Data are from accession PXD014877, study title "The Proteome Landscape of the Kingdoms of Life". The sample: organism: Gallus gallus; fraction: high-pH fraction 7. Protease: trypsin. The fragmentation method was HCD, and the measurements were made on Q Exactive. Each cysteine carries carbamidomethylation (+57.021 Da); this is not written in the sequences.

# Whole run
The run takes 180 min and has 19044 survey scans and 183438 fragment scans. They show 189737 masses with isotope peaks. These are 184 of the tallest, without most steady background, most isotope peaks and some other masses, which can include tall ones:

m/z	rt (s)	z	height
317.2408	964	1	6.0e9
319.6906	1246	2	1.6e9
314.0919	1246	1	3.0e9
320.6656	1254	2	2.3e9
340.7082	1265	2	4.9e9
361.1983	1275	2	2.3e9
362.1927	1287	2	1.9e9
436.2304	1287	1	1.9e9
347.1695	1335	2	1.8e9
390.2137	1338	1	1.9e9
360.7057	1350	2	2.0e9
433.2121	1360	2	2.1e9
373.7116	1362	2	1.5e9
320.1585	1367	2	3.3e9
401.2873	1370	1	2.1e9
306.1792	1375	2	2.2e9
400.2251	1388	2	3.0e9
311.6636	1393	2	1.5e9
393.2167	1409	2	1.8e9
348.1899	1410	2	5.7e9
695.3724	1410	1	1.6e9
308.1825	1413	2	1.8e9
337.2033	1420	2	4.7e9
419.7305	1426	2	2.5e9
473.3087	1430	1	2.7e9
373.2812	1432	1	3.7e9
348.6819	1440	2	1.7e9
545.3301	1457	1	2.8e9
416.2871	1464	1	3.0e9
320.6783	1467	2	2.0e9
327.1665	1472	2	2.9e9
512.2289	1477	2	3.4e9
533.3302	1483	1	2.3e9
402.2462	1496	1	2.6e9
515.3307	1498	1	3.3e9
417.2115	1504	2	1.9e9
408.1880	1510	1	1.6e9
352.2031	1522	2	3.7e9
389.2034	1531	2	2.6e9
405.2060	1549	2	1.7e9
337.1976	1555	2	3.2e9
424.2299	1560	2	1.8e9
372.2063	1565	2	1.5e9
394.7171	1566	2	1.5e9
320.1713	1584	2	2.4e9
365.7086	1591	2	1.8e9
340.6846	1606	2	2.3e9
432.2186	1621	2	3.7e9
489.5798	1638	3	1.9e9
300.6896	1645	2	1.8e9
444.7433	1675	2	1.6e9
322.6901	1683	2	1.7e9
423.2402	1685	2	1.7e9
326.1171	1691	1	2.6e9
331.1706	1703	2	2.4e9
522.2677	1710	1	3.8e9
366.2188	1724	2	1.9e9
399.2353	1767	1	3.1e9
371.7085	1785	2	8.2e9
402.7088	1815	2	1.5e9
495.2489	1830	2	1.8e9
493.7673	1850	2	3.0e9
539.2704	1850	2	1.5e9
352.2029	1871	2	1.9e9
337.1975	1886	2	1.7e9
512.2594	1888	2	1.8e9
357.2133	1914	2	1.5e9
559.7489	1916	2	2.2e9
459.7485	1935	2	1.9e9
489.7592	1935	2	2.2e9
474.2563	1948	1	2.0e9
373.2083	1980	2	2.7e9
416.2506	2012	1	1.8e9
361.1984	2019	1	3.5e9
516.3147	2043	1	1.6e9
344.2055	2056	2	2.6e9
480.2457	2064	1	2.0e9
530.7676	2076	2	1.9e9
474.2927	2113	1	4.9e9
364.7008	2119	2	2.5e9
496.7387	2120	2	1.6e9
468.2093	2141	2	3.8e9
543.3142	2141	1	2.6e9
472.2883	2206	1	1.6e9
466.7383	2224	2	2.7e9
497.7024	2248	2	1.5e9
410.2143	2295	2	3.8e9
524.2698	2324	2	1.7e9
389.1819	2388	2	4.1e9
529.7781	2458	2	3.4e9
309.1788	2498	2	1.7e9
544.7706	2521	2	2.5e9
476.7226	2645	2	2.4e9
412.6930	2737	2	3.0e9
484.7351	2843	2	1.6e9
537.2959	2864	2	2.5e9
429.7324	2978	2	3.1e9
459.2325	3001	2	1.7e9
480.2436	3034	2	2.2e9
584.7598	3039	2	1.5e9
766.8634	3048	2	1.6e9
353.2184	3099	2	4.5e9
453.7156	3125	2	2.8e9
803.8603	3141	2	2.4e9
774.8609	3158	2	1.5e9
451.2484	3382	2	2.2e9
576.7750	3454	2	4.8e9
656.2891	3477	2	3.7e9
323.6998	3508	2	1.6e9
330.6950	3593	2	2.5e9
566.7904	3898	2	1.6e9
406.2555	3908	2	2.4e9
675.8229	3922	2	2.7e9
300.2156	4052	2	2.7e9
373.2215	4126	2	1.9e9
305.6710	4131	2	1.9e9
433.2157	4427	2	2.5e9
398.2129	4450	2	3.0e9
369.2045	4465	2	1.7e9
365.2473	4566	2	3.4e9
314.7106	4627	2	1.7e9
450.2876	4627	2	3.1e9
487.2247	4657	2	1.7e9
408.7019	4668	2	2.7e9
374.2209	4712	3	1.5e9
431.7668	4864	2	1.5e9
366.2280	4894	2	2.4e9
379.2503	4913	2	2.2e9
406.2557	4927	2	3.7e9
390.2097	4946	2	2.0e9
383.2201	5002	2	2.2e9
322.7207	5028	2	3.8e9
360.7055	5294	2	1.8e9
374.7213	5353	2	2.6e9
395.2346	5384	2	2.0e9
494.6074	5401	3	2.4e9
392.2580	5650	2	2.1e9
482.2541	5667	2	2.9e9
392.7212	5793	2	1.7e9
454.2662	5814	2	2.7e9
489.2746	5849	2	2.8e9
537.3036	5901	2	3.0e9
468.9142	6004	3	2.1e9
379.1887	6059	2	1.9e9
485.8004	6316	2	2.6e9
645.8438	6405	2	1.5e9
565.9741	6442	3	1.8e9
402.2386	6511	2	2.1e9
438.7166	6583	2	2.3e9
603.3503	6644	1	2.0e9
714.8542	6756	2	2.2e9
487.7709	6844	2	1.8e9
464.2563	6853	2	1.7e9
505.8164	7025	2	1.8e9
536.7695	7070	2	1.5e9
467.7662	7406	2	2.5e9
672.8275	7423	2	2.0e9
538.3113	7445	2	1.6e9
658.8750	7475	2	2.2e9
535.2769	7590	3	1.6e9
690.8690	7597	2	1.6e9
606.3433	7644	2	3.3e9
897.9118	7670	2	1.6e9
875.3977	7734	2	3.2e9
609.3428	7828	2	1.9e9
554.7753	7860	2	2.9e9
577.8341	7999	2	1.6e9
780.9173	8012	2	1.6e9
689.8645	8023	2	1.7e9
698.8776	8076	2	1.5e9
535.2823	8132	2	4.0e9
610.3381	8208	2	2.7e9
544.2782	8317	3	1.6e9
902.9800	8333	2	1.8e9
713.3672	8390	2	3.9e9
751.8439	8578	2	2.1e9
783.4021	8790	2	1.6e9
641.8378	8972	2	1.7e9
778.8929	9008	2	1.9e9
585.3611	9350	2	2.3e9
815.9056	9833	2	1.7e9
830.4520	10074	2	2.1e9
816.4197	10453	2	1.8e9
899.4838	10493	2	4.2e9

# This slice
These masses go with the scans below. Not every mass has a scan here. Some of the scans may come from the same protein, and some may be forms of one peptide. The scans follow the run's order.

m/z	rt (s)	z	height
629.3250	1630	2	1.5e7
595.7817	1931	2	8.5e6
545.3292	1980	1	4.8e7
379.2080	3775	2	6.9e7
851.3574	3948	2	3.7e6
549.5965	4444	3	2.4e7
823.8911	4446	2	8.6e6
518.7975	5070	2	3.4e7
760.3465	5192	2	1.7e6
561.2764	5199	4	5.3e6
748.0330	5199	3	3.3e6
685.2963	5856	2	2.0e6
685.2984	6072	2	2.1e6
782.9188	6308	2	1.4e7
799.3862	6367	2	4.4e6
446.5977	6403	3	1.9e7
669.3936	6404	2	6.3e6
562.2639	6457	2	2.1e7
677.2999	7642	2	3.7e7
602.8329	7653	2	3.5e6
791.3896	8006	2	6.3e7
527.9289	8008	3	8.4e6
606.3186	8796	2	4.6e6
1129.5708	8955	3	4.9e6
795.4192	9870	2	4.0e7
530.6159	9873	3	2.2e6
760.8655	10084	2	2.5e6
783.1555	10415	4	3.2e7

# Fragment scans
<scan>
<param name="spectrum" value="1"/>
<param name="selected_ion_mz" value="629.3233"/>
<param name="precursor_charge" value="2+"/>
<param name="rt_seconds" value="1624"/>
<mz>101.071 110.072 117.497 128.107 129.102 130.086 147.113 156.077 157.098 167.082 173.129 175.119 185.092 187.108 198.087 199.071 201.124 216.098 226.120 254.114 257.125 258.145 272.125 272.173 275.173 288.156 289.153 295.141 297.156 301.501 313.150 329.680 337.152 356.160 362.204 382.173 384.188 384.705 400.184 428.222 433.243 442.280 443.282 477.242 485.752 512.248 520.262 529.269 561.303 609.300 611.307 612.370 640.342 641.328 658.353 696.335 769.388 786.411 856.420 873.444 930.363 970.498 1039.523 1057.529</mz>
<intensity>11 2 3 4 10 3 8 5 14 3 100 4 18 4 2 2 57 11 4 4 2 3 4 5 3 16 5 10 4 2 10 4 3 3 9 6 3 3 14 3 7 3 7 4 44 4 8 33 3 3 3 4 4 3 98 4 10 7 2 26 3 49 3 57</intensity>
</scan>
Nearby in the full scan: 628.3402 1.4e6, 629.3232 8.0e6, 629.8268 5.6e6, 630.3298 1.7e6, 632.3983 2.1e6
Ion assignments: a2 = 173.129 | y6 = 658.353 | b2 = 201.124 | y10 = 1057.529 | y9 = 970.498 | y9(2+) = 485.752 | y10(2+) = 529.269 | y8 = 873.444 | internal SP = 185.092 | b3 = 288.156 | internal SP-CO = 157.098 | internal SPSQ = 400.184 | internal SQ = 216.098 | imm. Q = 101.071 | internal PSQ-H2O = 295.141 | y1-H2O = 129.102 | internal PSQ = 313.150 | y7-NH3 = 769.388 | y3 = 362.204 | y1 = 147.113 | y10-H2O(2+) = 520.262 | y7 = 786.411 | y4 = 433.243 | y9-NH3(2+) = 477.242 | internal PQASQ = 512.248 | internal QP = 226.120 | internal PQA = 297.156 | internal SPS = 272.125 | internal SPS-H2O = 254.114 | y6(2+) = 329.680 | y6-H2O = 640.342 | internal VS = 187.108 | y7-H2O(2+) = 384.705 | y1-NH3 = 130.086 | internal PSQPQA = 609.300 | y5 = 561.303 | internal PQAS = 384.188 | internal SP-H2O = 167.082 | y8-H2O(2+) = 428.222 | y6-NH3 = 641.328 | y10-H2O = 1039.523 | y2 = 275.173 | y2-NH3 = 258.145 | internal SQ-H2O = 198.087 | y8-NH3 = 856.420
First choice: TVSPSQPQASQK
Probability correct: 99%

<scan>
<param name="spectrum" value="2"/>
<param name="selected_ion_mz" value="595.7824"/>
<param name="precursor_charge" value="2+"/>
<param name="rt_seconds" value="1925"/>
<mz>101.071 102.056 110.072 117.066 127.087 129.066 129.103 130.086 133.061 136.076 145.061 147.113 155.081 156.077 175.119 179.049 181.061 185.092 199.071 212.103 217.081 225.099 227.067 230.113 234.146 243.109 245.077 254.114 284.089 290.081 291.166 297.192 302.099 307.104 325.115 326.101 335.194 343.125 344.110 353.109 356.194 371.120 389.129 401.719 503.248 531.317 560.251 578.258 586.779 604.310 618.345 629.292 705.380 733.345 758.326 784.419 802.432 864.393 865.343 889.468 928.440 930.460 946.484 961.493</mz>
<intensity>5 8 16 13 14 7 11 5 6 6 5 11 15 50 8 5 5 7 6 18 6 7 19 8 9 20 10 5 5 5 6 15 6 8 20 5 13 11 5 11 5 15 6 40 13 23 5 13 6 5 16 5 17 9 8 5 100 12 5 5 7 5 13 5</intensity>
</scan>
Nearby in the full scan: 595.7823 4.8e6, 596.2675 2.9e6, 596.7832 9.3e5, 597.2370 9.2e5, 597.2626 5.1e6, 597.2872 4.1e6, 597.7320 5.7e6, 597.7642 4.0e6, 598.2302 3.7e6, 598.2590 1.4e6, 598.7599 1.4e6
Ion assignments: y8 = 802.432 | y8(2+) = 401.719 | y5 = 531.317 | b2-H2O = 227.067 | y7 = 705.380 | y6 = 618.345 | b4-H2O = 371.120 | internal GS-CO = 117.066 | y10 = 946.484 | y3 = 335.194 | y1-H2O = 129.103 | y1 = 147.113 | b2 = 245.077 | y2 = 234.146 | a1 = 102.056 | internal SP = 185.092 | b4 = 389.129 | a2 = 217.081 | precursor-H2O(2+) = 586.779 | b3 = 302.099 | b3-H2O = 284.089 | y1-NH3 = 130.086 | y9 = 889.468 | internal GS = 145.061 | y8-H2O = 784.419
First choice: EDGSPSSPVTSK
Probability correct: 99%

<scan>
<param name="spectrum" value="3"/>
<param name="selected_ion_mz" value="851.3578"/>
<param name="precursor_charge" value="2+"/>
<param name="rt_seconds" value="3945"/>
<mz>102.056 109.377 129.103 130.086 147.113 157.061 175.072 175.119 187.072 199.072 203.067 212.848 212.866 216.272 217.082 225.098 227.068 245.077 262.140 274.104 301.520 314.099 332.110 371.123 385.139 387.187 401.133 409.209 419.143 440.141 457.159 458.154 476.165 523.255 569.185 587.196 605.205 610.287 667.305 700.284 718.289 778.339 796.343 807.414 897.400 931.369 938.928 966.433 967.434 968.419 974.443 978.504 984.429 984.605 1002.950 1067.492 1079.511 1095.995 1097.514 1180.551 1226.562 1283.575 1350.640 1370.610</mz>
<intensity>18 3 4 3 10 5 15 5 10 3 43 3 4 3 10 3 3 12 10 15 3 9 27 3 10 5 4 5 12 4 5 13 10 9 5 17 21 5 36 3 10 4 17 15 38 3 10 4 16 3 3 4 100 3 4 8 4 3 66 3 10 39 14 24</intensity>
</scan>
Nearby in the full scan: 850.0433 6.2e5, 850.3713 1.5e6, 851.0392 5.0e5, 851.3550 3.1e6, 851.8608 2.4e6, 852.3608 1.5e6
Ion assignments: y9 = 984.429 | y10 = 1097.514 | b2 = 203.067 | y12 = 1283.575 | y8 = 897.400 | y6 = 667.305 | b3 = 332.110 | y13 = 1370.610 | b6 = 605.205 | imm. E = 102.056 | y7 = 796.343 | b6-H2O = 587.196 | internal ESG = 274.104 | a2 = 175.072 | b5-H2O = 458.154 | internal DE = 245.077 | b4 = 419.143 | internal GE = 187.072 | b5 = 476.165 | b7 = 718.289 | y2 = 262.140 | internal ES = 217.082 | y11 = 1226.562 | y1 = 147.113 | y4 = 523.255 | b3-H2O = 314.099 | y5 = 610.287 | internal SGEL = 387.187 | y3 = 409.209 | y1-H2O = 129.103 | y10-H2O = 1079.511 | y7-H2O = 778.339 | y9-H2O = 966.433 | b4-H2O = 401.133 | y1-NH3 = 130.086 | b7-H2O = 700.284 | internal DE-H2O = 227.068 | internal ES-H2O = 199.072
First choice: SDESGELSTEGSNFDK
Probability correct: 99%

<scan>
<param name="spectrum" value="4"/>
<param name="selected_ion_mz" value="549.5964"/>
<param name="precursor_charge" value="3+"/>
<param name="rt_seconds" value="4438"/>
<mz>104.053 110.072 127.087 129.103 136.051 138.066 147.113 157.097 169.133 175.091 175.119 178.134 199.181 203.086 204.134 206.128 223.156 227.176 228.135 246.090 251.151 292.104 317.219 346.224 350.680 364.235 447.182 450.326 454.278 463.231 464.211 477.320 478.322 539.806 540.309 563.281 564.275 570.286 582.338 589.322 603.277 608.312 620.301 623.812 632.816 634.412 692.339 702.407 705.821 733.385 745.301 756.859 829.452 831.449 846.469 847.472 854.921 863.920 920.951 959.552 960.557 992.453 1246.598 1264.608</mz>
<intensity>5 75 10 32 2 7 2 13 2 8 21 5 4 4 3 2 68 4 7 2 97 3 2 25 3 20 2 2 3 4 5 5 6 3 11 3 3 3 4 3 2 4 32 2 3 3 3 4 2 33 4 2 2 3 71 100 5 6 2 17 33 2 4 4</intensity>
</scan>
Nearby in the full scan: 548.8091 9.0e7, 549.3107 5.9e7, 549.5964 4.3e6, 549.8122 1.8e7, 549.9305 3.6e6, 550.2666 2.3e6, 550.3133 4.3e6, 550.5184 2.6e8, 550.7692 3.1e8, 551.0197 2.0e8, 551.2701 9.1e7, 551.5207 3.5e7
Ion assignments: y1-H2O = 129.103 | y6 = 702.407 | b6 = 745.301 | y7 = 831.449 | y5 = 589.322 | y1 = 147.113
First choice: KQEEDDAELEEAIK
Probability correct: 90%
Looks chimeric with: HLLIGVSSDR [z=2] - y1 = 175.119 | b2 = 251.151 | b3 = 364.235 | y4 = 464.211 | b4 = 477.320 | y5 = 563.281 | y6 = 620.301 | y7 = 733.385 | y8 = 846.469 | y9 = 959.552

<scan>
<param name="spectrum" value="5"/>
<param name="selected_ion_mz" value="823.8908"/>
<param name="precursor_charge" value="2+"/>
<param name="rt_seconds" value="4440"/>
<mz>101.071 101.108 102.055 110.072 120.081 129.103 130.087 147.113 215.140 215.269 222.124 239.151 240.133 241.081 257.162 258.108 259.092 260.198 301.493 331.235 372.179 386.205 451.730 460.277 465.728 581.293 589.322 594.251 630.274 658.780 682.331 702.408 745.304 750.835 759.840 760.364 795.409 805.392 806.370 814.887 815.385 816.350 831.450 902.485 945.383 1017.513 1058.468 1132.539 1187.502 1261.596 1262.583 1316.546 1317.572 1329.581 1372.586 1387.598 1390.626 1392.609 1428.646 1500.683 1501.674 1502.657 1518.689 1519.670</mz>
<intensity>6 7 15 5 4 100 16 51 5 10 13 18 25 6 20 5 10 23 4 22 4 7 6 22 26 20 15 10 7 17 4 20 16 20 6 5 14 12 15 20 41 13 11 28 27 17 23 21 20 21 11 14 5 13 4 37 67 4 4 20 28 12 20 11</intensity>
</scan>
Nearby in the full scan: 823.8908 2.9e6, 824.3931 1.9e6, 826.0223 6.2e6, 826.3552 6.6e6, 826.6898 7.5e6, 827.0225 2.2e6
The same neutral mass as scan 4, at another charge and at about the same time. Recurring here: that scan's b6, y1, y5, y6 and y7.
Ion assignments: y1-H2O = 129.103 | y12 = 1390.626 | y1 = 147.113 | precursor-NH3(2+) = 815.385 | b12 = 1387.598 | y13-NH3 = 1501.674 | y8 = 902.485 | b8 = 945.383 | b2-NH3 = 240.133 | y2 = 260.198 | b9 = 1058.468 | y4 = 460.277 | y3 = 331.235 | y10 = 1132.539 | y11 = 1261.596 | b13(2+) = 750.835 | y6 = 702.408 | b2 = 257.162 | y13 = 1518.689 | b13 = 1500.683 | b10 = 1187.502 | precursor-H2O(2+) = 814.887 | b2-H2O = 239.151 | y9 = 1017.513 | b11(2+) = 658.780 | b6 = 745.304 | y1-NH3 = 130.087 | y5 = 589.322 | imm. E = 102.055 | b11 = 1316.546 | b7 = 816.350 | y7 = 831.450 | b10(2+) = 594.251 | internal EE = 259.092 | b5 = 630.274 | a1 = 101.108 | b3 = 386.205 | imm. Q = 101.071 | y13(2+) = 759.840 | internal EE-H2O = 241.081 | internal QE = 258.108 | internal ELE = 372.179
First choice: KQEEDDAELEEAIK
Probability correct: 99%

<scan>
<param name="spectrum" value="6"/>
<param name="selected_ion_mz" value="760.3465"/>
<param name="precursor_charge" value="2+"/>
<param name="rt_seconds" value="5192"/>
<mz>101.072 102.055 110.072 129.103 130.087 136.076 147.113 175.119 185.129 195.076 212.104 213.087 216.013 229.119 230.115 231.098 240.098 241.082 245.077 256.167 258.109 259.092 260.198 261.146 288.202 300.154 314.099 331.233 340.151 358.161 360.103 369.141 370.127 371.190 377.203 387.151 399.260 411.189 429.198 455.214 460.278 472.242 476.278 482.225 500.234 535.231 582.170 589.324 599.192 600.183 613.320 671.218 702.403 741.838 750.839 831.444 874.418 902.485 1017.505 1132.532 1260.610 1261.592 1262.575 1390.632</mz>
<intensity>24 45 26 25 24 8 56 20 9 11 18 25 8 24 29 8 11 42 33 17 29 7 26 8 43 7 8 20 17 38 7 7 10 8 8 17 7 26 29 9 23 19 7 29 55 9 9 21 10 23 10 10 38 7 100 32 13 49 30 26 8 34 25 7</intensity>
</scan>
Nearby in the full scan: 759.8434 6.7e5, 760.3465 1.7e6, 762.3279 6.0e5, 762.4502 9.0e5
Ion assignments: precursor-H2O(2+) = 750.839 | y1 = 147.113 | y8 = 902.485 | imm. E = 102.055 | b2-NH3 = 241.082 | y6 = 702.403 | y11 = 1261.592 | internal ED = 245.077 | y7 = 831.444 | y9 = 1017.505 | b2 = 258.109 | a2 = 230.115 | internal DAEL = 429.198 | y10 = 1132.532 | y2 = 260.198 | y1-H2O = 129.103 | a1 = 101.072 | y1-NH3 = 130.087 | b5-NH3 = 600.183 | y4 = 460.278 | y5 = 589.324 | y3 = 331.233 | b3 = 387.151 | b2-H2O = 240.098 | b5-H2O = 599.192 | b6-NH3 = 671.218 | b3-NH3 = 370.127 | internal AI = 185.129 | internal EE-CO = 231.098 | y12 = 1390.632 | b3-H2O = 369.141 | internal EDD = 360.103 | internal EE = 259.092
First choice: QEEDDAELEEAIK via the M+1 peak
Probability correct: 99%

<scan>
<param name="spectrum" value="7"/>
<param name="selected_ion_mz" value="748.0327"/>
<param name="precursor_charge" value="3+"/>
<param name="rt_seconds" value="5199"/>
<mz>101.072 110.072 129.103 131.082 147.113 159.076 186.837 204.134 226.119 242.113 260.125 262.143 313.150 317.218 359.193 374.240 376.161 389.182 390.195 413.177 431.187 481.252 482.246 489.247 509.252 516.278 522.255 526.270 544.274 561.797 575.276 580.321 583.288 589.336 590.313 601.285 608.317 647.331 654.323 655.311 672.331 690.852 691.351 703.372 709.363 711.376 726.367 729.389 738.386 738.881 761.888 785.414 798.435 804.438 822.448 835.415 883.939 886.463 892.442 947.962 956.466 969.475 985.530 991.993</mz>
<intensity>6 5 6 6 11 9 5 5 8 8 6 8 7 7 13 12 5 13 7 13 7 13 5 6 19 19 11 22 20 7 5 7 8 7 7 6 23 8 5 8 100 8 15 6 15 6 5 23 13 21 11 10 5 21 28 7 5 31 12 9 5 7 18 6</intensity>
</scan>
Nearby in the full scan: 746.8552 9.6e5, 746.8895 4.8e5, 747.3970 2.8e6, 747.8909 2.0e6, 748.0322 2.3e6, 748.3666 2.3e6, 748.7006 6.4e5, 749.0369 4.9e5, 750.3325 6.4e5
Ion assignments: y16(2+) = 892.442 | y1 = 147.113 | y14(2+) = 761.888 | y17-NH3(2+) = 947.962 | b2 = 159.076 | b3-H2O = 242.113 | b4-H2O = 313.150 | y15(2+) = 835.415 | y1-H2O = 129.103 | a2 = 131.082 | y18(2+) = 991.993 | b3 = 260.125 | imm. Q = 101.072 | imm. H = 110.072 | y13(2+) = 726.367 | y17(2+) = 956.466
First choice: SATAQNFADLNSHLNSHTSVK
Probability correct: 90%

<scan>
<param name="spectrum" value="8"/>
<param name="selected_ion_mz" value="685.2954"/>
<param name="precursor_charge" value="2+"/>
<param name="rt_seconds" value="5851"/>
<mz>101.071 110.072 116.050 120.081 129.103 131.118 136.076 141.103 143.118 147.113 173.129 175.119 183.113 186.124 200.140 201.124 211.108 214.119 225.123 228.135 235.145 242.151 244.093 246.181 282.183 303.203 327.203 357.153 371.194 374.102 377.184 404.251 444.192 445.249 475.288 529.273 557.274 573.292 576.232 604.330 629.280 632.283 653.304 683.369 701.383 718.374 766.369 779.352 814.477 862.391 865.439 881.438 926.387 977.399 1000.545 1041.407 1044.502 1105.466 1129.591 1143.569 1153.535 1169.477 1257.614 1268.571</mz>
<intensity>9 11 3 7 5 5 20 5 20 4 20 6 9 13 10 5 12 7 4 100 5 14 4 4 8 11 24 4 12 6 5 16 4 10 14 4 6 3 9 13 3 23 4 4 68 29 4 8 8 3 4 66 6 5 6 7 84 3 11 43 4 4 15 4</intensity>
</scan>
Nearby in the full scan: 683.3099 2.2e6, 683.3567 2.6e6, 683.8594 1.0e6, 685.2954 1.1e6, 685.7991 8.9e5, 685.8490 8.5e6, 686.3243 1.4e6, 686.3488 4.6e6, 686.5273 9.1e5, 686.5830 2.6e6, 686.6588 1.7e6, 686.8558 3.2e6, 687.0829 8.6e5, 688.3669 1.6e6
Ion assignments: y5 = 632.283 | a2 = 173.129 | b2-H2O = 183.113 | imm. Q = 101.071 | y9-H2O(2+) = 576.232 | y6 = 779.352 | imm. F = 120.081 | y8 = 1041.407 | y1 = 175.119 | y7 = 926.387 | b2 = 201.124 | y9 = 1169.477 | y7-CH4SO = 862.391
First choice: SIQDM(+15.99)FPNMDR
Probability correct: 90%
Looks chimeric with: IQEWIPPTTASK [z=2] - y1 = 147.113 | b2 = 242.151 | b3 = 371.194 | b4 = 557.274 | y6 = 604.330 | y7 = 701.383 | y9 = 1000.545 | y10 = 1129.591

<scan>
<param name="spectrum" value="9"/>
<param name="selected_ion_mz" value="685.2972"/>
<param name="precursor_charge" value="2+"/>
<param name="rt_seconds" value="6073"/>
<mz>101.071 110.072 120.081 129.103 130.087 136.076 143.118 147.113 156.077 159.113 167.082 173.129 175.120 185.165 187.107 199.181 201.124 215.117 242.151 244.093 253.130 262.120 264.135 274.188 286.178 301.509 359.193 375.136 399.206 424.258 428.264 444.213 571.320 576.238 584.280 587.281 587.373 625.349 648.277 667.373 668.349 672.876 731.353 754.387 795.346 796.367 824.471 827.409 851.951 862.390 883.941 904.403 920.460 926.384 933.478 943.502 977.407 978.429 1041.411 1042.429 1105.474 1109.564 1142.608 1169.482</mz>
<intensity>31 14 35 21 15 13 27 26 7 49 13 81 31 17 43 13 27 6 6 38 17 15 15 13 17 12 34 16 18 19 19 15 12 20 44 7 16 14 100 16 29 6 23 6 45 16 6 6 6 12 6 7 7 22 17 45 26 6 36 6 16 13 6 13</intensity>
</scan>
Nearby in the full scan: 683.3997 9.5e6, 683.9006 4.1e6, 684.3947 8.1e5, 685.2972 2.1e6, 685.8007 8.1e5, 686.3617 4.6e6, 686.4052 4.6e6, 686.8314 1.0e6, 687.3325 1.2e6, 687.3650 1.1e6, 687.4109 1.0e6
The same precursor as scan 8, but 4 min later. A modification may sit on another residue here, which would move the fragments between the two sites. The peaks in common include that scan's b2, y1, y7, y8 and y9.
Ion assignments: y5 = 648.277 | a2 = 173.129 | y6 = 795.346 | y5-CH4SO = 584.280 | y8 = 1041.411 | imm. F = 120.081 | y1 = 175.120 | imm. Q = 101.071 | b2 = 201.124 | y6-CH4SO = 731.353 | y7 = 926.384 | y9-H2O(2+) = 576.238 | internal QDM = 375.136 | y9-CH4SO = 1105.474 | b4 = 444.213 | y9 = 1169.482 | y7-CH4SO = 862.390
First choice: SIQDMFPNM(+15.99)DR
Probability correct: 99%

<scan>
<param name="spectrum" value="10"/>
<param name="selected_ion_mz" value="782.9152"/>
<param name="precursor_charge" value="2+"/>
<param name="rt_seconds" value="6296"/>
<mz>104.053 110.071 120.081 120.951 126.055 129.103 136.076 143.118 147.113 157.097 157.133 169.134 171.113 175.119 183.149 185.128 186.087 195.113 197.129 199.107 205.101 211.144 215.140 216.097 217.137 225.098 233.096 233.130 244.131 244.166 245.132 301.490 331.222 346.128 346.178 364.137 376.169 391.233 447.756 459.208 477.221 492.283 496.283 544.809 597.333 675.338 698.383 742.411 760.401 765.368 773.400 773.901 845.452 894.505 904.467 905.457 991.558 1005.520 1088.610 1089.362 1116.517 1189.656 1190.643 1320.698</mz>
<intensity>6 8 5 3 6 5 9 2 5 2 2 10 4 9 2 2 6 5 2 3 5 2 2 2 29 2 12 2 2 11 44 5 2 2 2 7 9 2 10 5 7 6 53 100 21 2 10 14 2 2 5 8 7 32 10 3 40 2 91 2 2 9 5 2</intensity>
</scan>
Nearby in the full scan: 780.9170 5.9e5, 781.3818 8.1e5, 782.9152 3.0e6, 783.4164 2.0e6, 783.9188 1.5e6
Ion assignments: y10(2+) = 544.809 | y10 = 1088.610 | y9(2+) = 496.283 | b2 = 245.132 | y9 = 991.558 | y8 = 894.505 | a2 = 217.137 | y5 = 597.333 | internal MT = 233.096 | y2 = 244.166 | internal PV-CO = 169.134 | y8(2+) = 447.756 | y6 = 698.383 | b3 = 376.169 | y11 = 1189.656 | internal MMT = 364.137 | b4 = 477.221 | imm. M = 104.053 | internal PPPVT = 492.283 | internal PP = 195.113 | y1 = 147.113 | internal MT-CO = 205.101 | y1-H2O = 129.103 | b4-H2O = 459.208 | internal TP-CO = 171.113 | internal TP = 199.107 | internal MMT-H2O = 346.128 | internal PV = 197.129 | y12 = 1320.698 | internal PPPV = 391.233
First choice: IMMTPPPVTPQQPK
Probability correct: 98%

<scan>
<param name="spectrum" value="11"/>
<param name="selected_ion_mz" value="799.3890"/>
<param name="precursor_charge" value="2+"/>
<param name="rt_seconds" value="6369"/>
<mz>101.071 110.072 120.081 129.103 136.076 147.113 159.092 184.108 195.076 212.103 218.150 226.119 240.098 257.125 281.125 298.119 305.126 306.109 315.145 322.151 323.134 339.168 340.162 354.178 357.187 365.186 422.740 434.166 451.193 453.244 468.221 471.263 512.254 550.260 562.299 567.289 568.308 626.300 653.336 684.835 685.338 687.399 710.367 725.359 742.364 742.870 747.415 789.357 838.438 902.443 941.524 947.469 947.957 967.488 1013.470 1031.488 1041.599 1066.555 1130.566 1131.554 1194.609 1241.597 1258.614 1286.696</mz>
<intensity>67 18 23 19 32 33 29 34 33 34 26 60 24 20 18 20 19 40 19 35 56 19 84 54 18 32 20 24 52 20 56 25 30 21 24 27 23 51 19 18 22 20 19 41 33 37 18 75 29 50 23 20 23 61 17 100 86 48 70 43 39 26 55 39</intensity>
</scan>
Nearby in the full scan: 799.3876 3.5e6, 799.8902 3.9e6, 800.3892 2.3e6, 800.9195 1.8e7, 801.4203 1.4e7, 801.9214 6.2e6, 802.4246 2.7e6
Ion assignments: y8 = 1031.488 | b3 = 340.162 | y6 = 789.357 | y9 = 1130.566 | imm. Q = 101.071 | y8-CH4SO = 967.488 | internal PQ = 226.119 | b3-NH3 = 323.134 | b4 = 468.221 | y10 = 1258.614 | internal PQQ = 354.178 | b4-NH3 = 451.193 | y5 = 626.300 | y7 = 902.443 | y9-CH4SO = 1066.555 | y6-CH4SO = 725.359 | y10-CH4SO = 1194.609 | y12(2+) M+1 = 742.870 | b3-H2O = 322.151 | a2 = 184.108 | b2 = 212.103 | b2-NH3 = 195.076 | y12(2+) = 742.364 | y1 = 147.113 | imm. Y = 136.076 | y3 = 365.186 | y4 = 512.254 | b5 = 567.289 | y2 = 218.150 | y10-NH3 = 1241.597 | y5-CH4SO = 562.299 | imm. F = 120.081 | y11-H2O(2+) M+1 = 685.338 | b5-NH3 = 550.260 | internal QQ = 257.125 | internal PQQV = 453.244 | y12-CH4SO(2+) = 710.367 | y1-H2O = 129.103 | y11-H2O(2+) = 684.835 | y8-H2O = 1013.470
First choice: NPQQVELYNFM(+15.99)AK
Probability correct: 99%

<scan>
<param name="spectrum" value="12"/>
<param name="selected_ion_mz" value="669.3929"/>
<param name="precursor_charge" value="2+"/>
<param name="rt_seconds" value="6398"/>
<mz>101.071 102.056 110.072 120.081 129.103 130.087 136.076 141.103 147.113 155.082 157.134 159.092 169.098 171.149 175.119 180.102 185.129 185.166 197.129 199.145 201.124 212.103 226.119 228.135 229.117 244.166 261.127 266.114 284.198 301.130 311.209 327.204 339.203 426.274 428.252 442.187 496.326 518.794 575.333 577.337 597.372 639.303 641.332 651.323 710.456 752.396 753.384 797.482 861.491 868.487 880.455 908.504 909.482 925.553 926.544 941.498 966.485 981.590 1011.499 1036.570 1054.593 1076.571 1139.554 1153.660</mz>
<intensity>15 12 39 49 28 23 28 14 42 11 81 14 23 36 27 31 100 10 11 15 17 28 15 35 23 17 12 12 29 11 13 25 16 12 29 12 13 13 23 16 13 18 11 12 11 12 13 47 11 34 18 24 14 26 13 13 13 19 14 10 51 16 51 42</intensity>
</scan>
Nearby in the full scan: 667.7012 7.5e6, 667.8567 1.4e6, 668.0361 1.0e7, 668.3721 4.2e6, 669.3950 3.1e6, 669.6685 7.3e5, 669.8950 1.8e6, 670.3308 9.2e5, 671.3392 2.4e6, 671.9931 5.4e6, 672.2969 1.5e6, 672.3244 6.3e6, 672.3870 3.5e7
Ion assignments: b2 = 185.129 | a2 = 157.134 | y9 = 1054.593 | y7 = 797.482 | y1 = 147.113 | y10 = 1153.660 | imm. H = 110.072 | b3 = 284.198 | y1-H2O = 129.103 | y8 = 925.553 | y1-NH3 = 130.087 | y10(2+) = 577.337 | imm. Q = 101.071 | y5 = 597.372 | y4 = 496.326 | y9-H2O(2+) = 518.794 | imm. E = 102.056 | y6 = 710.456 | y9-H2O = 1036.570
First choice: AIVEQSLTHLVK
Probability correct: 99%

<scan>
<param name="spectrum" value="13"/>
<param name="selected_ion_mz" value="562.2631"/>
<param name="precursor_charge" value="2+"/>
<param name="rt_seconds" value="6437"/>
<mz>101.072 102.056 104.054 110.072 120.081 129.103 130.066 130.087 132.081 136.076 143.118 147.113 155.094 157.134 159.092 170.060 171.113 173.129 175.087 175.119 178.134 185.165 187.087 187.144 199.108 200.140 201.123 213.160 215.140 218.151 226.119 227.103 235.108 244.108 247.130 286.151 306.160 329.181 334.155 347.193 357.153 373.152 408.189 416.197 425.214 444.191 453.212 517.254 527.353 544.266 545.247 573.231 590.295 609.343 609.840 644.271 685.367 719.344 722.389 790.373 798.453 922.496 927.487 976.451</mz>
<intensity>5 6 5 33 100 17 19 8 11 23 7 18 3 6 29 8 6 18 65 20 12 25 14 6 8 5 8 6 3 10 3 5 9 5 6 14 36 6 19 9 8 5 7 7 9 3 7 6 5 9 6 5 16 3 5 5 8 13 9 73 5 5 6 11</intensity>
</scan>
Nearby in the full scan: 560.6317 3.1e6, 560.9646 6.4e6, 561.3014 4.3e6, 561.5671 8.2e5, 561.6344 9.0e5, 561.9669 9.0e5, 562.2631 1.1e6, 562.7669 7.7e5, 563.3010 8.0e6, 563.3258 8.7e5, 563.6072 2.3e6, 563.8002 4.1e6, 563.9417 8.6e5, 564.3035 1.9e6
Ion assignments: imm. F = 120.081 | y7 = 790.373 | a2 = 306.160 | imm. W = 159.092 | b2 = 334.155 | y1 = 147.113 | y1-H2O = 129.103 | y5 = 590.295 | y6 = 719.344 | y8 = 976.451 | y2 = 218.151 | y3 = 347.193 | y1-NH3 = 130.087 | y2-NH3 = 201.123 | imm. E = 102.056 | y3-H2O = 329.181 | y2-H2O = 200.140 | internal GW = 244.108 | internal EGW = 373.152 | internal WAEG = 444.191
First choice: FWAEGWEAK
Probability correct: 99%

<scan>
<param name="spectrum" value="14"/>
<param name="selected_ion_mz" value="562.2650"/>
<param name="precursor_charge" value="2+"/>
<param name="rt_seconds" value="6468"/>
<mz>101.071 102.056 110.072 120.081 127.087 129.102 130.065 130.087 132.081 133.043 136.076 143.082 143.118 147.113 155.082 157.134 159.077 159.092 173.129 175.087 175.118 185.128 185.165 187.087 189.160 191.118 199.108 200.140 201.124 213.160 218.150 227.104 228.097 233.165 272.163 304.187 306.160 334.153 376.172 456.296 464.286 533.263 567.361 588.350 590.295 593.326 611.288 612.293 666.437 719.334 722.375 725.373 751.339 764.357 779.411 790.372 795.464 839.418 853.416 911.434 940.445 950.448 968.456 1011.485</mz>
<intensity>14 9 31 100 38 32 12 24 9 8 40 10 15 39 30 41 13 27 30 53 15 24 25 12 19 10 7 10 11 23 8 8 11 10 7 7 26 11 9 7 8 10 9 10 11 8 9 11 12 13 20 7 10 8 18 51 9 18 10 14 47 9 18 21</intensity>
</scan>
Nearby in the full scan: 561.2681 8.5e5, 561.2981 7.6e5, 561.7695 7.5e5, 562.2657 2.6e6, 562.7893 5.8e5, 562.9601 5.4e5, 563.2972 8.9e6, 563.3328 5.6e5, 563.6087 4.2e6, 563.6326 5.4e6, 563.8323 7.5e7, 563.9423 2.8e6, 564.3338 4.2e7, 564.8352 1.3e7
Same precursor as scan 13. Shared peaks include scan 13's b2, y1, y2, y5, y6 and y7.
Ion assignments: imm. F = 120.081 | y7 = 790.372 | y1 = 147.113 | y1-H2O = 129.102 | imm. W = 159.092 | a2 = 306.160 | y1-NH3 = 130.087 | y6 = 719.334 | y5 = 590.295 | y2-NH3 = 201.124 | b2 = 334.153 | y4 = 533.263 | y2-H2O = 200.140 | imm. E = 102.056 | y2 = 218.150
First choice: FWAEGWEAK
Probability correct: 99%

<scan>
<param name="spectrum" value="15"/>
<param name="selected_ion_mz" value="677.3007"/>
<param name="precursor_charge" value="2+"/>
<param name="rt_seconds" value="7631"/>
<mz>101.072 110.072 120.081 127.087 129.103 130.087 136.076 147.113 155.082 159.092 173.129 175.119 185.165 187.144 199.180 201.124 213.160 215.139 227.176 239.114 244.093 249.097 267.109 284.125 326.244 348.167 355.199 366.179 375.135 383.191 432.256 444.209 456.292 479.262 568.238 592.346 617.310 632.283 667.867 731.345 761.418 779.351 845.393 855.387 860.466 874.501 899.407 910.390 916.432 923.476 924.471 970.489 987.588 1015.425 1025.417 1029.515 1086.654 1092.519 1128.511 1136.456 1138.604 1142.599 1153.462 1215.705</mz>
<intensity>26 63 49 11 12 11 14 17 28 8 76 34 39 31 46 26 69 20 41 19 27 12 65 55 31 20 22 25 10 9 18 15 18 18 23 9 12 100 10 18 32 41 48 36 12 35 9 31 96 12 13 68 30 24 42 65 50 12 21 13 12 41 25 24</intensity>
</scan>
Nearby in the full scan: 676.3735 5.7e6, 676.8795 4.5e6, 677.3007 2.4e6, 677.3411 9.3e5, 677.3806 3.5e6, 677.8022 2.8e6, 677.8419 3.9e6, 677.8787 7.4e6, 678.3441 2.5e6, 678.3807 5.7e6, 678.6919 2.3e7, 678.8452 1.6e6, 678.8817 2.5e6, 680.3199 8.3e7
Relative to scan 8, the neutral mass is about 15.99 Da lighter. Shared peaks include scan 8's b2, y1, y5 and y6. Shifted by that mass: scan 8's y7 to 910.390, y8 to 1025.417.
Ion assignments: y5 = 632.283 | a2 = 173.129 | imm. F = 120.081 | y8 = 1025.417 | y6 = 779.351 | y1 = 175.119 | y7 = 910.390 | b2 = 201.124 | imm. Q = 101.072 | y9-H2O(2+) = 568.238 | b4 = 444.209 | y9-NH3 = 1136.456 | internal QDM = 375.135
First choice: SIQDMFPNMDR
Probability correct: 99%

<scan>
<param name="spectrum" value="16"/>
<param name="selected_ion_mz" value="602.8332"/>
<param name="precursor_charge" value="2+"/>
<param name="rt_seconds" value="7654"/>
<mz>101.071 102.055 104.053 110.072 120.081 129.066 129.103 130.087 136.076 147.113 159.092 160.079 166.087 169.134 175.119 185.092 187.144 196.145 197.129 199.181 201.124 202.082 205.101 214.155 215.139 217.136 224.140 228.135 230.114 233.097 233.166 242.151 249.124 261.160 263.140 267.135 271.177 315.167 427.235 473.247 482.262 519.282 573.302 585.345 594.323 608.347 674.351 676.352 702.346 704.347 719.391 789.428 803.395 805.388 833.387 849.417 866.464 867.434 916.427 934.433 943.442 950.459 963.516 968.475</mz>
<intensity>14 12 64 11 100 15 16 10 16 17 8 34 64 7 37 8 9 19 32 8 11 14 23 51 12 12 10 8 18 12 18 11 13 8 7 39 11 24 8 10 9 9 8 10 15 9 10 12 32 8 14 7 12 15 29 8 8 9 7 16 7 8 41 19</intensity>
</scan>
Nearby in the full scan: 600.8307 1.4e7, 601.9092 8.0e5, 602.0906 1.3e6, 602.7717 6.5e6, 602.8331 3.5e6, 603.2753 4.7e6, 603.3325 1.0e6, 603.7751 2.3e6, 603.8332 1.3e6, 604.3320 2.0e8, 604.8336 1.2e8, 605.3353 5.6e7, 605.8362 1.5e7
Ion assignments: imm. F = 120.081 | a2 = 214.155 | y9 = 963.516 | y1 = 147.113 | y1-H2O = 129.103 | precursor-NH3(2+) = 594.323 | y7 = 719.391 | a1 = 101.071 | b2 = 242.151 | b2-H2O = 224.140 | y1-NH3 = 130.087 | y5 = 519.282 | y9(2+) = 482.262 | y8 = 866.464
First choice: QIPFTVLSGDK
Probability correct: 99%

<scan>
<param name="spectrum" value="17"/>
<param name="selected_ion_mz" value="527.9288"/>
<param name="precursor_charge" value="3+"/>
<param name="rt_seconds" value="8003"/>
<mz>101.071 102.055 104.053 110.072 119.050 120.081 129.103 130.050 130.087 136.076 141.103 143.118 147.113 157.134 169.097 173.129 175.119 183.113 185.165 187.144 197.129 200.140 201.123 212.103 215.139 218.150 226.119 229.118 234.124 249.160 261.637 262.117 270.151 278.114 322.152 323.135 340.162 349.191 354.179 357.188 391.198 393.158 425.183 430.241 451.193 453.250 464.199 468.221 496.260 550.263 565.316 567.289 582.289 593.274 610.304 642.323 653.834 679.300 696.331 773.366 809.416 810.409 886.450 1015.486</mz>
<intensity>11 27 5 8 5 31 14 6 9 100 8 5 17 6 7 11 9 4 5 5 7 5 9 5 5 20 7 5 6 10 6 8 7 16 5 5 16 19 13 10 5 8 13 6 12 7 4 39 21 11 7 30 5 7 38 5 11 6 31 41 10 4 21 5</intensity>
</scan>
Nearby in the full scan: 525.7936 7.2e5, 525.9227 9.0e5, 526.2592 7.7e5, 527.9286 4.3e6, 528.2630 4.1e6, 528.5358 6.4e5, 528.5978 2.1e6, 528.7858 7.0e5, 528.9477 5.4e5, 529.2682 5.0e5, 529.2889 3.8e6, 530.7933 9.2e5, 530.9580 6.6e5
Compared with scan 11, the neutral mass is about 16.00 Da lighter. Shared peaks include that scan's b2, b3, b4, b5, y1 and y2. Moved by the same mass: scan 11's y3 to 349.191, y4 to 496.260, y5 to 610.304, y6 to 773.366, y7 to 886.450.
Ion assignments: imm. Y = 136.076 | y6 = 773.366 | b4 = 468.221 | y5 = 610.304 | b6 = 696.331 | imm. F = 120.081 | b5 = 567.289 | imm. E = 102.055 | y4 = 496.260 | y7 = 886.450 | y2 = 218.150 | y3 = 349.191 | y1 = 147.113 | b3 = 340.162 | internal YN = 278.114 | y1-H2O = 129.103 | internal PQQ = 354.179 | internal YNF = 425.183 | b4-NH3 = 451.193 | b5-NH3 = 550.263 | imm. Q = 101.071 | b7 = 809.416 | y2-NH3 = 201.123 | y1-NH3 = 130.087 | internal NF = 262.117 | internal NFM = 393.158 | y5-NH3 = 593.274 | internal PQQV = 453.250 | internal PQ = 226.119 | internal NF-CO = 234.124 | b6-NH3 = 679.300 | internal VE = 229.118 | b3-H2O = 322.152 | internal PQQVE = 582.289 | y8 = 1015.486 | y2-H2O = 200.140 | imm. M = 104.053 | b2 = 212.103 | b3-NH3 = 323.135 | internal LYN = 391.198 | internal NFMA = 464.199
First choice: NPQQVELYNFMAK
Probability correct: 99%

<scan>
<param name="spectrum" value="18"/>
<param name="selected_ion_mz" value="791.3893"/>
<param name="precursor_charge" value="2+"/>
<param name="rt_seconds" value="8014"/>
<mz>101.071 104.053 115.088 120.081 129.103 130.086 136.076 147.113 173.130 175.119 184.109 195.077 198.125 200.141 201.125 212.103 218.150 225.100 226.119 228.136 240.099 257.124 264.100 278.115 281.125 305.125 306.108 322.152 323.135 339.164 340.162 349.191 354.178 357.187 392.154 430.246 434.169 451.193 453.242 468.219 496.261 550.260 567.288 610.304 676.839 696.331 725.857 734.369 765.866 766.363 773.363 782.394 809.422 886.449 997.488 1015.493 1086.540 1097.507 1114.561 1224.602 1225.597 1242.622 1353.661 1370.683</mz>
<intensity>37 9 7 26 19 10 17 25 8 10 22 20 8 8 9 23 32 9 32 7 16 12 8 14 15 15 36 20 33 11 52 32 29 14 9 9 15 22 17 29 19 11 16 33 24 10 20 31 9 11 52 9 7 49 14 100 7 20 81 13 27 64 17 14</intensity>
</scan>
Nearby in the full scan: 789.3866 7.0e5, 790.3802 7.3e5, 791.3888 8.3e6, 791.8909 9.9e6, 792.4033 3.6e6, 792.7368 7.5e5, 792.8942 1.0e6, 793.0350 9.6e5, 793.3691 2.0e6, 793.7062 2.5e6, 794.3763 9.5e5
The same neutral mass as scan 17, in a different charge state and at about the same time. Shared peaks include scan 17's y1, y2, y3, y4, y5, y6, y7 and y8.
Ion assignments: y8 = 1015.493 | y9 = 1114.561 | y10 = 1242.622 | y6 = 773.363 | b3 = 340.162 | y7 = 886.449 | imm. Q = 101.071 | b3-NH3 = 323.135 | y5 = 610.304 | internal PQ = 226.119 | y2 = 218.150 | y3 = 349.191 | y12(2+) = 734.369 | b4 = 468.219 | internal PQQ = 354.178 | y10-NH3 = 1225.597 | imm. F = 120.081 | y1 = 147.113 | y11-H2O(2+) = 676.839 | b2 = 212.103 | b4-NH3 = 451.193 | a2 = 184.109 | y12-NH3(2+) = 725.857 | b3-H2O = 322.152 | b2-NH3 = 195.077 | y4 = 496.261 | y1-H2O = 129.103 | imm. Y = 136.076 | y11-NH3 = 1353.661 | internal PQQV = 453.242 | b5 = 567.288 | y8-H2O = 997.488 | internal YN = 278.115 | y11 = 1370.683 | y10-H2O = 1224.602 | internal QQ = 257.124 | b5-NH3 = 550.260 | y1-NH3 = 130.086 | b6 = 696.331 | imm. M = 104.053 | y2-NH3 = 201.125 | precursor-H2O(2+) = 782.394 | y2-H2O = 200.141 | internal PQ-CO = 198.125 | b7 = 809.422 | internal QV = 228.136
First choice: NPQQVELYNFMAK
Probability correct: 99%

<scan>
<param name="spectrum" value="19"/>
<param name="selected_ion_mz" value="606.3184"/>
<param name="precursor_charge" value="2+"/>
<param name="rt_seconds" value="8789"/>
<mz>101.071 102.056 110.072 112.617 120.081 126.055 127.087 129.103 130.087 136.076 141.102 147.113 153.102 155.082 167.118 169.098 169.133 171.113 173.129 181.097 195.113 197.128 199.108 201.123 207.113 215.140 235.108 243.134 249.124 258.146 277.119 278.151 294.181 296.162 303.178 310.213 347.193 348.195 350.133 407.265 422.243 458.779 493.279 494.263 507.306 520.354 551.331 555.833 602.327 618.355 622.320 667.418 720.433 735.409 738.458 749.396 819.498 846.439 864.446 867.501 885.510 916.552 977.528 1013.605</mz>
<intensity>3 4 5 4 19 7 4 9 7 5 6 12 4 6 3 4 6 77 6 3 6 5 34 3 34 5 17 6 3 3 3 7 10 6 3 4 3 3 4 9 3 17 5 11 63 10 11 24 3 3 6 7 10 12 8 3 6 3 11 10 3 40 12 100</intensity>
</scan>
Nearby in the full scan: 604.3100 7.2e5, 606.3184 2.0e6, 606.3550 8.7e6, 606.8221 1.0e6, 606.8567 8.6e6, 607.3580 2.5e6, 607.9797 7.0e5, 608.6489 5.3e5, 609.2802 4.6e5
Ion assignments: a2 = 207.113 | imm. F = 120.081 | b2 = 235.108 | y8 = 977.528 | y6 = 735.409 | y1 = 147.113 | y7 = 864.446 | y2 = 294.181 | y1-H2O = 129.103 | y1-NH3 = 130.087 | y5 = 622.320 | y4 = 493.279 | imm. E = 102.056 | b3 = 348.195 | imm. Q = 101.071 | y7-H2O = 846.439 | y3 = 422.243
First choice: SFLELEAQFK
Probability correct: 99%

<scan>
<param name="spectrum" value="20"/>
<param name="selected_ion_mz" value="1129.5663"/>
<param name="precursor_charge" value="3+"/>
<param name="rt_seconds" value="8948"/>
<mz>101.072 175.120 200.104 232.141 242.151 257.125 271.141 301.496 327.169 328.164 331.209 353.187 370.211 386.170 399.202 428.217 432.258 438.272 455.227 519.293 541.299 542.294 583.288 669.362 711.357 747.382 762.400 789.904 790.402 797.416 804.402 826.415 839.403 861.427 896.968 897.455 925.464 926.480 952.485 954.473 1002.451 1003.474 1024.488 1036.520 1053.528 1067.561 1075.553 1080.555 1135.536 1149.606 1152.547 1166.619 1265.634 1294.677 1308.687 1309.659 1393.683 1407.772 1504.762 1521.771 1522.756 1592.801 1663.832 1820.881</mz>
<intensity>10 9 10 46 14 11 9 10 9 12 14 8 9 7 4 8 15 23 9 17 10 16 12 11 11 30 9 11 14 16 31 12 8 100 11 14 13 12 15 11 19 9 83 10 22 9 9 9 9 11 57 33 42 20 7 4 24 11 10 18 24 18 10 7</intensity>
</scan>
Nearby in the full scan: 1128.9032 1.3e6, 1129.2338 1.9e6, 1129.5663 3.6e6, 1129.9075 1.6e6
Ion assignments: y9 = 861.427 | y10 = 1024.488 | y11 = 1152.547 | y2 = 232.141 | y12 = 1265.634 | b10 = 1166.619 | y8 = 804.402 | y7 = 747.382 | y13 = 1393.683 | b9 = 1053.528 | b11 = 1294.677 | y14 = 1521.771 | y15 = 1592.801 | y5 = 519.293 | b7 = 797.416 | y4 = 432.258 | y3 = 331.209 | internal QI = 242.151 | b8 = 925.464 | internal PTQQQ = 583.288 | internal AQQ = 328.164 | b10-NH3 = 1149.606 | b12 = 1407.772 | b6 = 669.362 | internal QQ = 257.125 | imm. Q = 101.072 | y16 = 1663.832 | b5 = 541.299 | internal AQ = 200.104 | b13-H2O = 1504.762 | b9-NH3 = 1036.520 | y1 = 175.120 | internal PTQ = 327.169 | y11-NH3 = 1135.536 | internal AAQ = 271.141 | internal PTQQ = 455.227 | internal QQI = 370.211 | internal TPTQ = 428.217 | internal AAQQ = 399.202
First choice: ITPTQQQQQIQLDAQ(+0.98)AAQQLQYGGPMSTVGR via the M+1 peak
Probability correct: 55%
Close rivals: ITPTQQQQQIQLDAQAAQQLQYGGPMSTVGR via the M+2 peak (prob. 30%); anything else (prob. 15%)

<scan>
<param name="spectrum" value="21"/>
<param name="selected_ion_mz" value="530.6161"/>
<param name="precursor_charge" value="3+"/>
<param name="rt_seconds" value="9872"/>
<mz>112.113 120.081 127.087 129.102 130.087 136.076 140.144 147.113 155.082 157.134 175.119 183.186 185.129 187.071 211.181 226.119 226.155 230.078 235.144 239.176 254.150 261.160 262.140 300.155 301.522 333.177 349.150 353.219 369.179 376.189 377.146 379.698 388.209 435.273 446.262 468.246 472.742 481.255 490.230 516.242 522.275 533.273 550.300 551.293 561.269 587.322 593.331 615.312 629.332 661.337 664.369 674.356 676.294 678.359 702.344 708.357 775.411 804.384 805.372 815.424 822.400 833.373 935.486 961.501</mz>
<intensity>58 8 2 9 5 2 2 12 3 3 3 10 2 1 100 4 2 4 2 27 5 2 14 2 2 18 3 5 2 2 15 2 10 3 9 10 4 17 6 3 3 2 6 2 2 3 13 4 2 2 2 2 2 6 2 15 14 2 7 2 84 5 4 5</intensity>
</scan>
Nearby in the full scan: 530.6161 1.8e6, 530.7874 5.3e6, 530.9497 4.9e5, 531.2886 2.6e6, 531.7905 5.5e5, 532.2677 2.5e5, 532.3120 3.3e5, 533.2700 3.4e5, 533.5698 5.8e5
Ion assignments: y6 = 775.411 | y6(2+) = 388.209 | imm. F = 120.081 | y4 = 550.300 | y5 = 678.359 | b3 = 254.150 | b2 = 155.082 | y10(2+) = 587.322 | y3 = 435.273 | y1 = 175.119 | y6-NH3(2+) = 379.698 | a3 = 226.155 | imm. Y = 136.076 | a2 = 127.087 | b7 = 702.344 | y5-NH3 = 661.337 | y4-NH3 = 533.273 | b8 = 815.424 | a7 = 674.356
First choice: GPVYVGELPQDFLR
Probability correct: 90%

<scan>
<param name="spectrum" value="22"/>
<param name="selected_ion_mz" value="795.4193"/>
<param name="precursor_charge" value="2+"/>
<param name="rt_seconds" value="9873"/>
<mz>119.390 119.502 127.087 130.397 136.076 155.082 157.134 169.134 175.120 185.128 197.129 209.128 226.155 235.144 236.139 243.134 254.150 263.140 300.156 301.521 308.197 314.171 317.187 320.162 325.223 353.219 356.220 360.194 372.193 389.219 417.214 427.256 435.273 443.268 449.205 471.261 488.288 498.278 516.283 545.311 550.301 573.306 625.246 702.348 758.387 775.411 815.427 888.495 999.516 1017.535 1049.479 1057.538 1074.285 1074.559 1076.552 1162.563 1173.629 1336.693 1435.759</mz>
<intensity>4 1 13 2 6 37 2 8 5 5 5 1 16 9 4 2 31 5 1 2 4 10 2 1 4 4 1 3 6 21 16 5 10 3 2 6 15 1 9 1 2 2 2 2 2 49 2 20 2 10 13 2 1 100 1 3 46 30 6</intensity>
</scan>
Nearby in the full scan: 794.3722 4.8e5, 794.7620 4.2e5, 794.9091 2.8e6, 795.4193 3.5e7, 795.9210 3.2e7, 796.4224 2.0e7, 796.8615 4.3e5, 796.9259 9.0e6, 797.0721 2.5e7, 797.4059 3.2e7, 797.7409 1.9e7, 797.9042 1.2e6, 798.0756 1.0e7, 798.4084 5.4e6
Same neutral mass as scan 21, in a different charge state and at about the same time. Shared peaks include that scan's b2, b3, b7, b8, y1, y3, y4 and y6.
Ion assignments: y9 = 1074.559 | y6 = 775.411 | y10 = 1173.629 | b2 = 155.082 | b3 = 254.150 | y11 = 1336.693 | a4 = 389.219 | y7 = 888.495 | b4 = 417.214 | a3 = 226.155 | a5 = 488.288 | a2 = 127.087 | y3 = 435.273 | y8 = 1017.535 | b5 = 516.283 | internal VY-CO = 235.144 | internal PV-CO = 169.134 | imm. Y = 136.076 | y12 = 1435.759 | internal PV = 197.129 | y1 = 175.120 | internal VY = 263.140 | b3-H2O = 236.139 | internal PVY = 360.194 | b8 = 815.427 | internal EL = 243.134 | y9-NH3 = 1057.538 | b7 = 702.348 | y6-NH3 = 758.387 | y4 = 550.301 | internal YVGE = 449.205 | b6 = 573.306 | internal GEL = 300.156 | a6 = 545.311 | internal YVG = 320.162
First choice: GPVYVGELPQDFLR
Probability correct: 99%
Looks chimeric with: ALEILPDLVCCSAK [z=2] - b2 = 185.128 | b3 = 314.171 | b4 = 427.256 | y5 = 625.246 | y9 = 1049.479 | y10 = 1162.563

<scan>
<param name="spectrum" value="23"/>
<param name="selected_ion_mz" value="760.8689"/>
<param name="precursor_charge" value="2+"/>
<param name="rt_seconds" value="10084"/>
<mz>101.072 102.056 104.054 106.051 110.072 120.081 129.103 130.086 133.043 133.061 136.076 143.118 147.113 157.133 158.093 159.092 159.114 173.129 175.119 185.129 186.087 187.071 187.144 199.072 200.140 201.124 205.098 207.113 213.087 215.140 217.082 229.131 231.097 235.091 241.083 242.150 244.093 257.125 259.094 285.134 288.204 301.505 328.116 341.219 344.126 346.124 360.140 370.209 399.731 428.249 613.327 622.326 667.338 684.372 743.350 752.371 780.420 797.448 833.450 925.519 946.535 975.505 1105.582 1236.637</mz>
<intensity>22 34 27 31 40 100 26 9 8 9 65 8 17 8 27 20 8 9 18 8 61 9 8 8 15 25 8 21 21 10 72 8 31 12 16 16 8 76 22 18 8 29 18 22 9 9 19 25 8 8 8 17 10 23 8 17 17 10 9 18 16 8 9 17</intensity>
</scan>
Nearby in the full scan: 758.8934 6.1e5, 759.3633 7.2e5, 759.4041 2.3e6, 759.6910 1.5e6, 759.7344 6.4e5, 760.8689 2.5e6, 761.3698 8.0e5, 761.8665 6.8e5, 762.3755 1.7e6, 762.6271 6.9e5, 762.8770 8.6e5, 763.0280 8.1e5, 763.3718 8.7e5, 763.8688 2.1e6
Ion assignments: b3 = 257.125 | y2-H2O = 217.082 | b2 = 186.087 | imm. E = 102.056 | y1 = 106.051 | imm. M = 104.054 | a2 = 158.093 | b4 = 370.209 | b7 = 684.372 | imm. Q = 101.072 | internal TEE = 360.140 | b9 = 925.519 | b8-NH3 = 780.420 | y2 = 235.091 | b8 = 797.448 | b7-NH3 = 667.338 | y3-H2O = 346.124 | internal INSL = 428.249 | a3 = 229.131
First choice: NAAINSLLQMTEES
Probability correct: 99%

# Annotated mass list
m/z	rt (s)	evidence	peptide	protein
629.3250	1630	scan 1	TVSPSQPQASQK	RBM33
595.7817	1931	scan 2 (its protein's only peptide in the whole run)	EDGSPSSPVTSK	J domain-containing protein (A0A8V0ZRL8) (rests on one peptide)
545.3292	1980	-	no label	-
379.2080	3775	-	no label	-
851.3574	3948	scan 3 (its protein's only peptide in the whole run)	SDESGELSTEGSNFDK	ATG4C (rests on one peptide)
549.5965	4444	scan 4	KQEEDDAELEEAIK	ZNF451
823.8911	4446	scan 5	KQEEDDAELEEAIK	ZNF451
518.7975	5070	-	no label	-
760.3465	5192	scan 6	QEEDDAELEEAIK via the M+1 peak	ZNF451
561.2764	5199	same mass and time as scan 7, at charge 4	SATAQNFADLNSHLNSHTSVK	ZNF451
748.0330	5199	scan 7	SATAQNFADLNSHLNSHTSVK	ZNF451
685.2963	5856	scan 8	SIQDM(+15.99)FPNMDR	TOLLIP
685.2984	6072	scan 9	SIQDMFPNM(+15.99)DR	TOLLIP
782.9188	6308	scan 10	IMMTPPPVTPQQPK	RBM33
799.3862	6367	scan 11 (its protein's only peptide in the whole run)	NPQQVELYNFM(+15.99)AK	mars1 (rests on one peptide)
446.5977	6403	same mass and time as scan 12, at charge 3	AIVEQSLTHLVK	DYNLT3
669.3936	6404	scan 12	AIVEQSLTHLVK	DYNLT3
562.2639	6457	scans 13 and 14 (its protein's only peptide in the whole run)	FWAEGWEAK	RELA (rests on one peptide)
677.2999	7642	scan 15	SIQDMFPNMDR	TOLLIP
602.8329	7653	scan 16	QIPFTVLSGDK	ZNF451
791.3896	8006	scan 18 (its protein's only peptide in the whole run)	NPQQVELYNFMAK	mars1 (rests on one peptide)
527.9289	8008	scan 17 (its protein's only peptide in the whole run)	NPQQVELYNFMAK	mars1 (rests on one peptide)
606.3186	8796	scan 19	SFLELEAQFK	ZNF451
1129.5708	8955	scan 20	ITPTQQQQQIQLDAQ(+0.98)AAQQLQYGGPMSTVGR via the M+1 peak (uncertain)	TOLLIP
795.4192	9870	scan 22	GPVYVGELPQDFLR	TOLLIP
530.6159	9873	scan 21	GPVYVGELPQDFLR	TOLLIP
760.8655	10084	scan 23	NAAINSLLQMTEES	TOLLIP
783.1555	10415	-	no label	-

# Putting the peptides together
- Scans 1 and 10: 2 peptides of RNA-binding protein 33 (RBM33, A0A8V1A2D8). These scans cover residues 411-424 and 944-955 of its 1195 residues.
- Scans 4, 5, 6, 7, 16 and 19: 5 peptides of Zinc finger protein 451 (ZNF451, A0A8V0X932). These scans cover residues 789-809, 1014-1034 and 1088-1101 of its 1107 residues.
- Scans 8, 9, 15, 20, 21, 22 and 23: 4 peptides of Toll-interacting protein (TOLLIP, Q5ZK05). These scans cover residues 10-54, 236-246 and 261-274 of its 274 residues.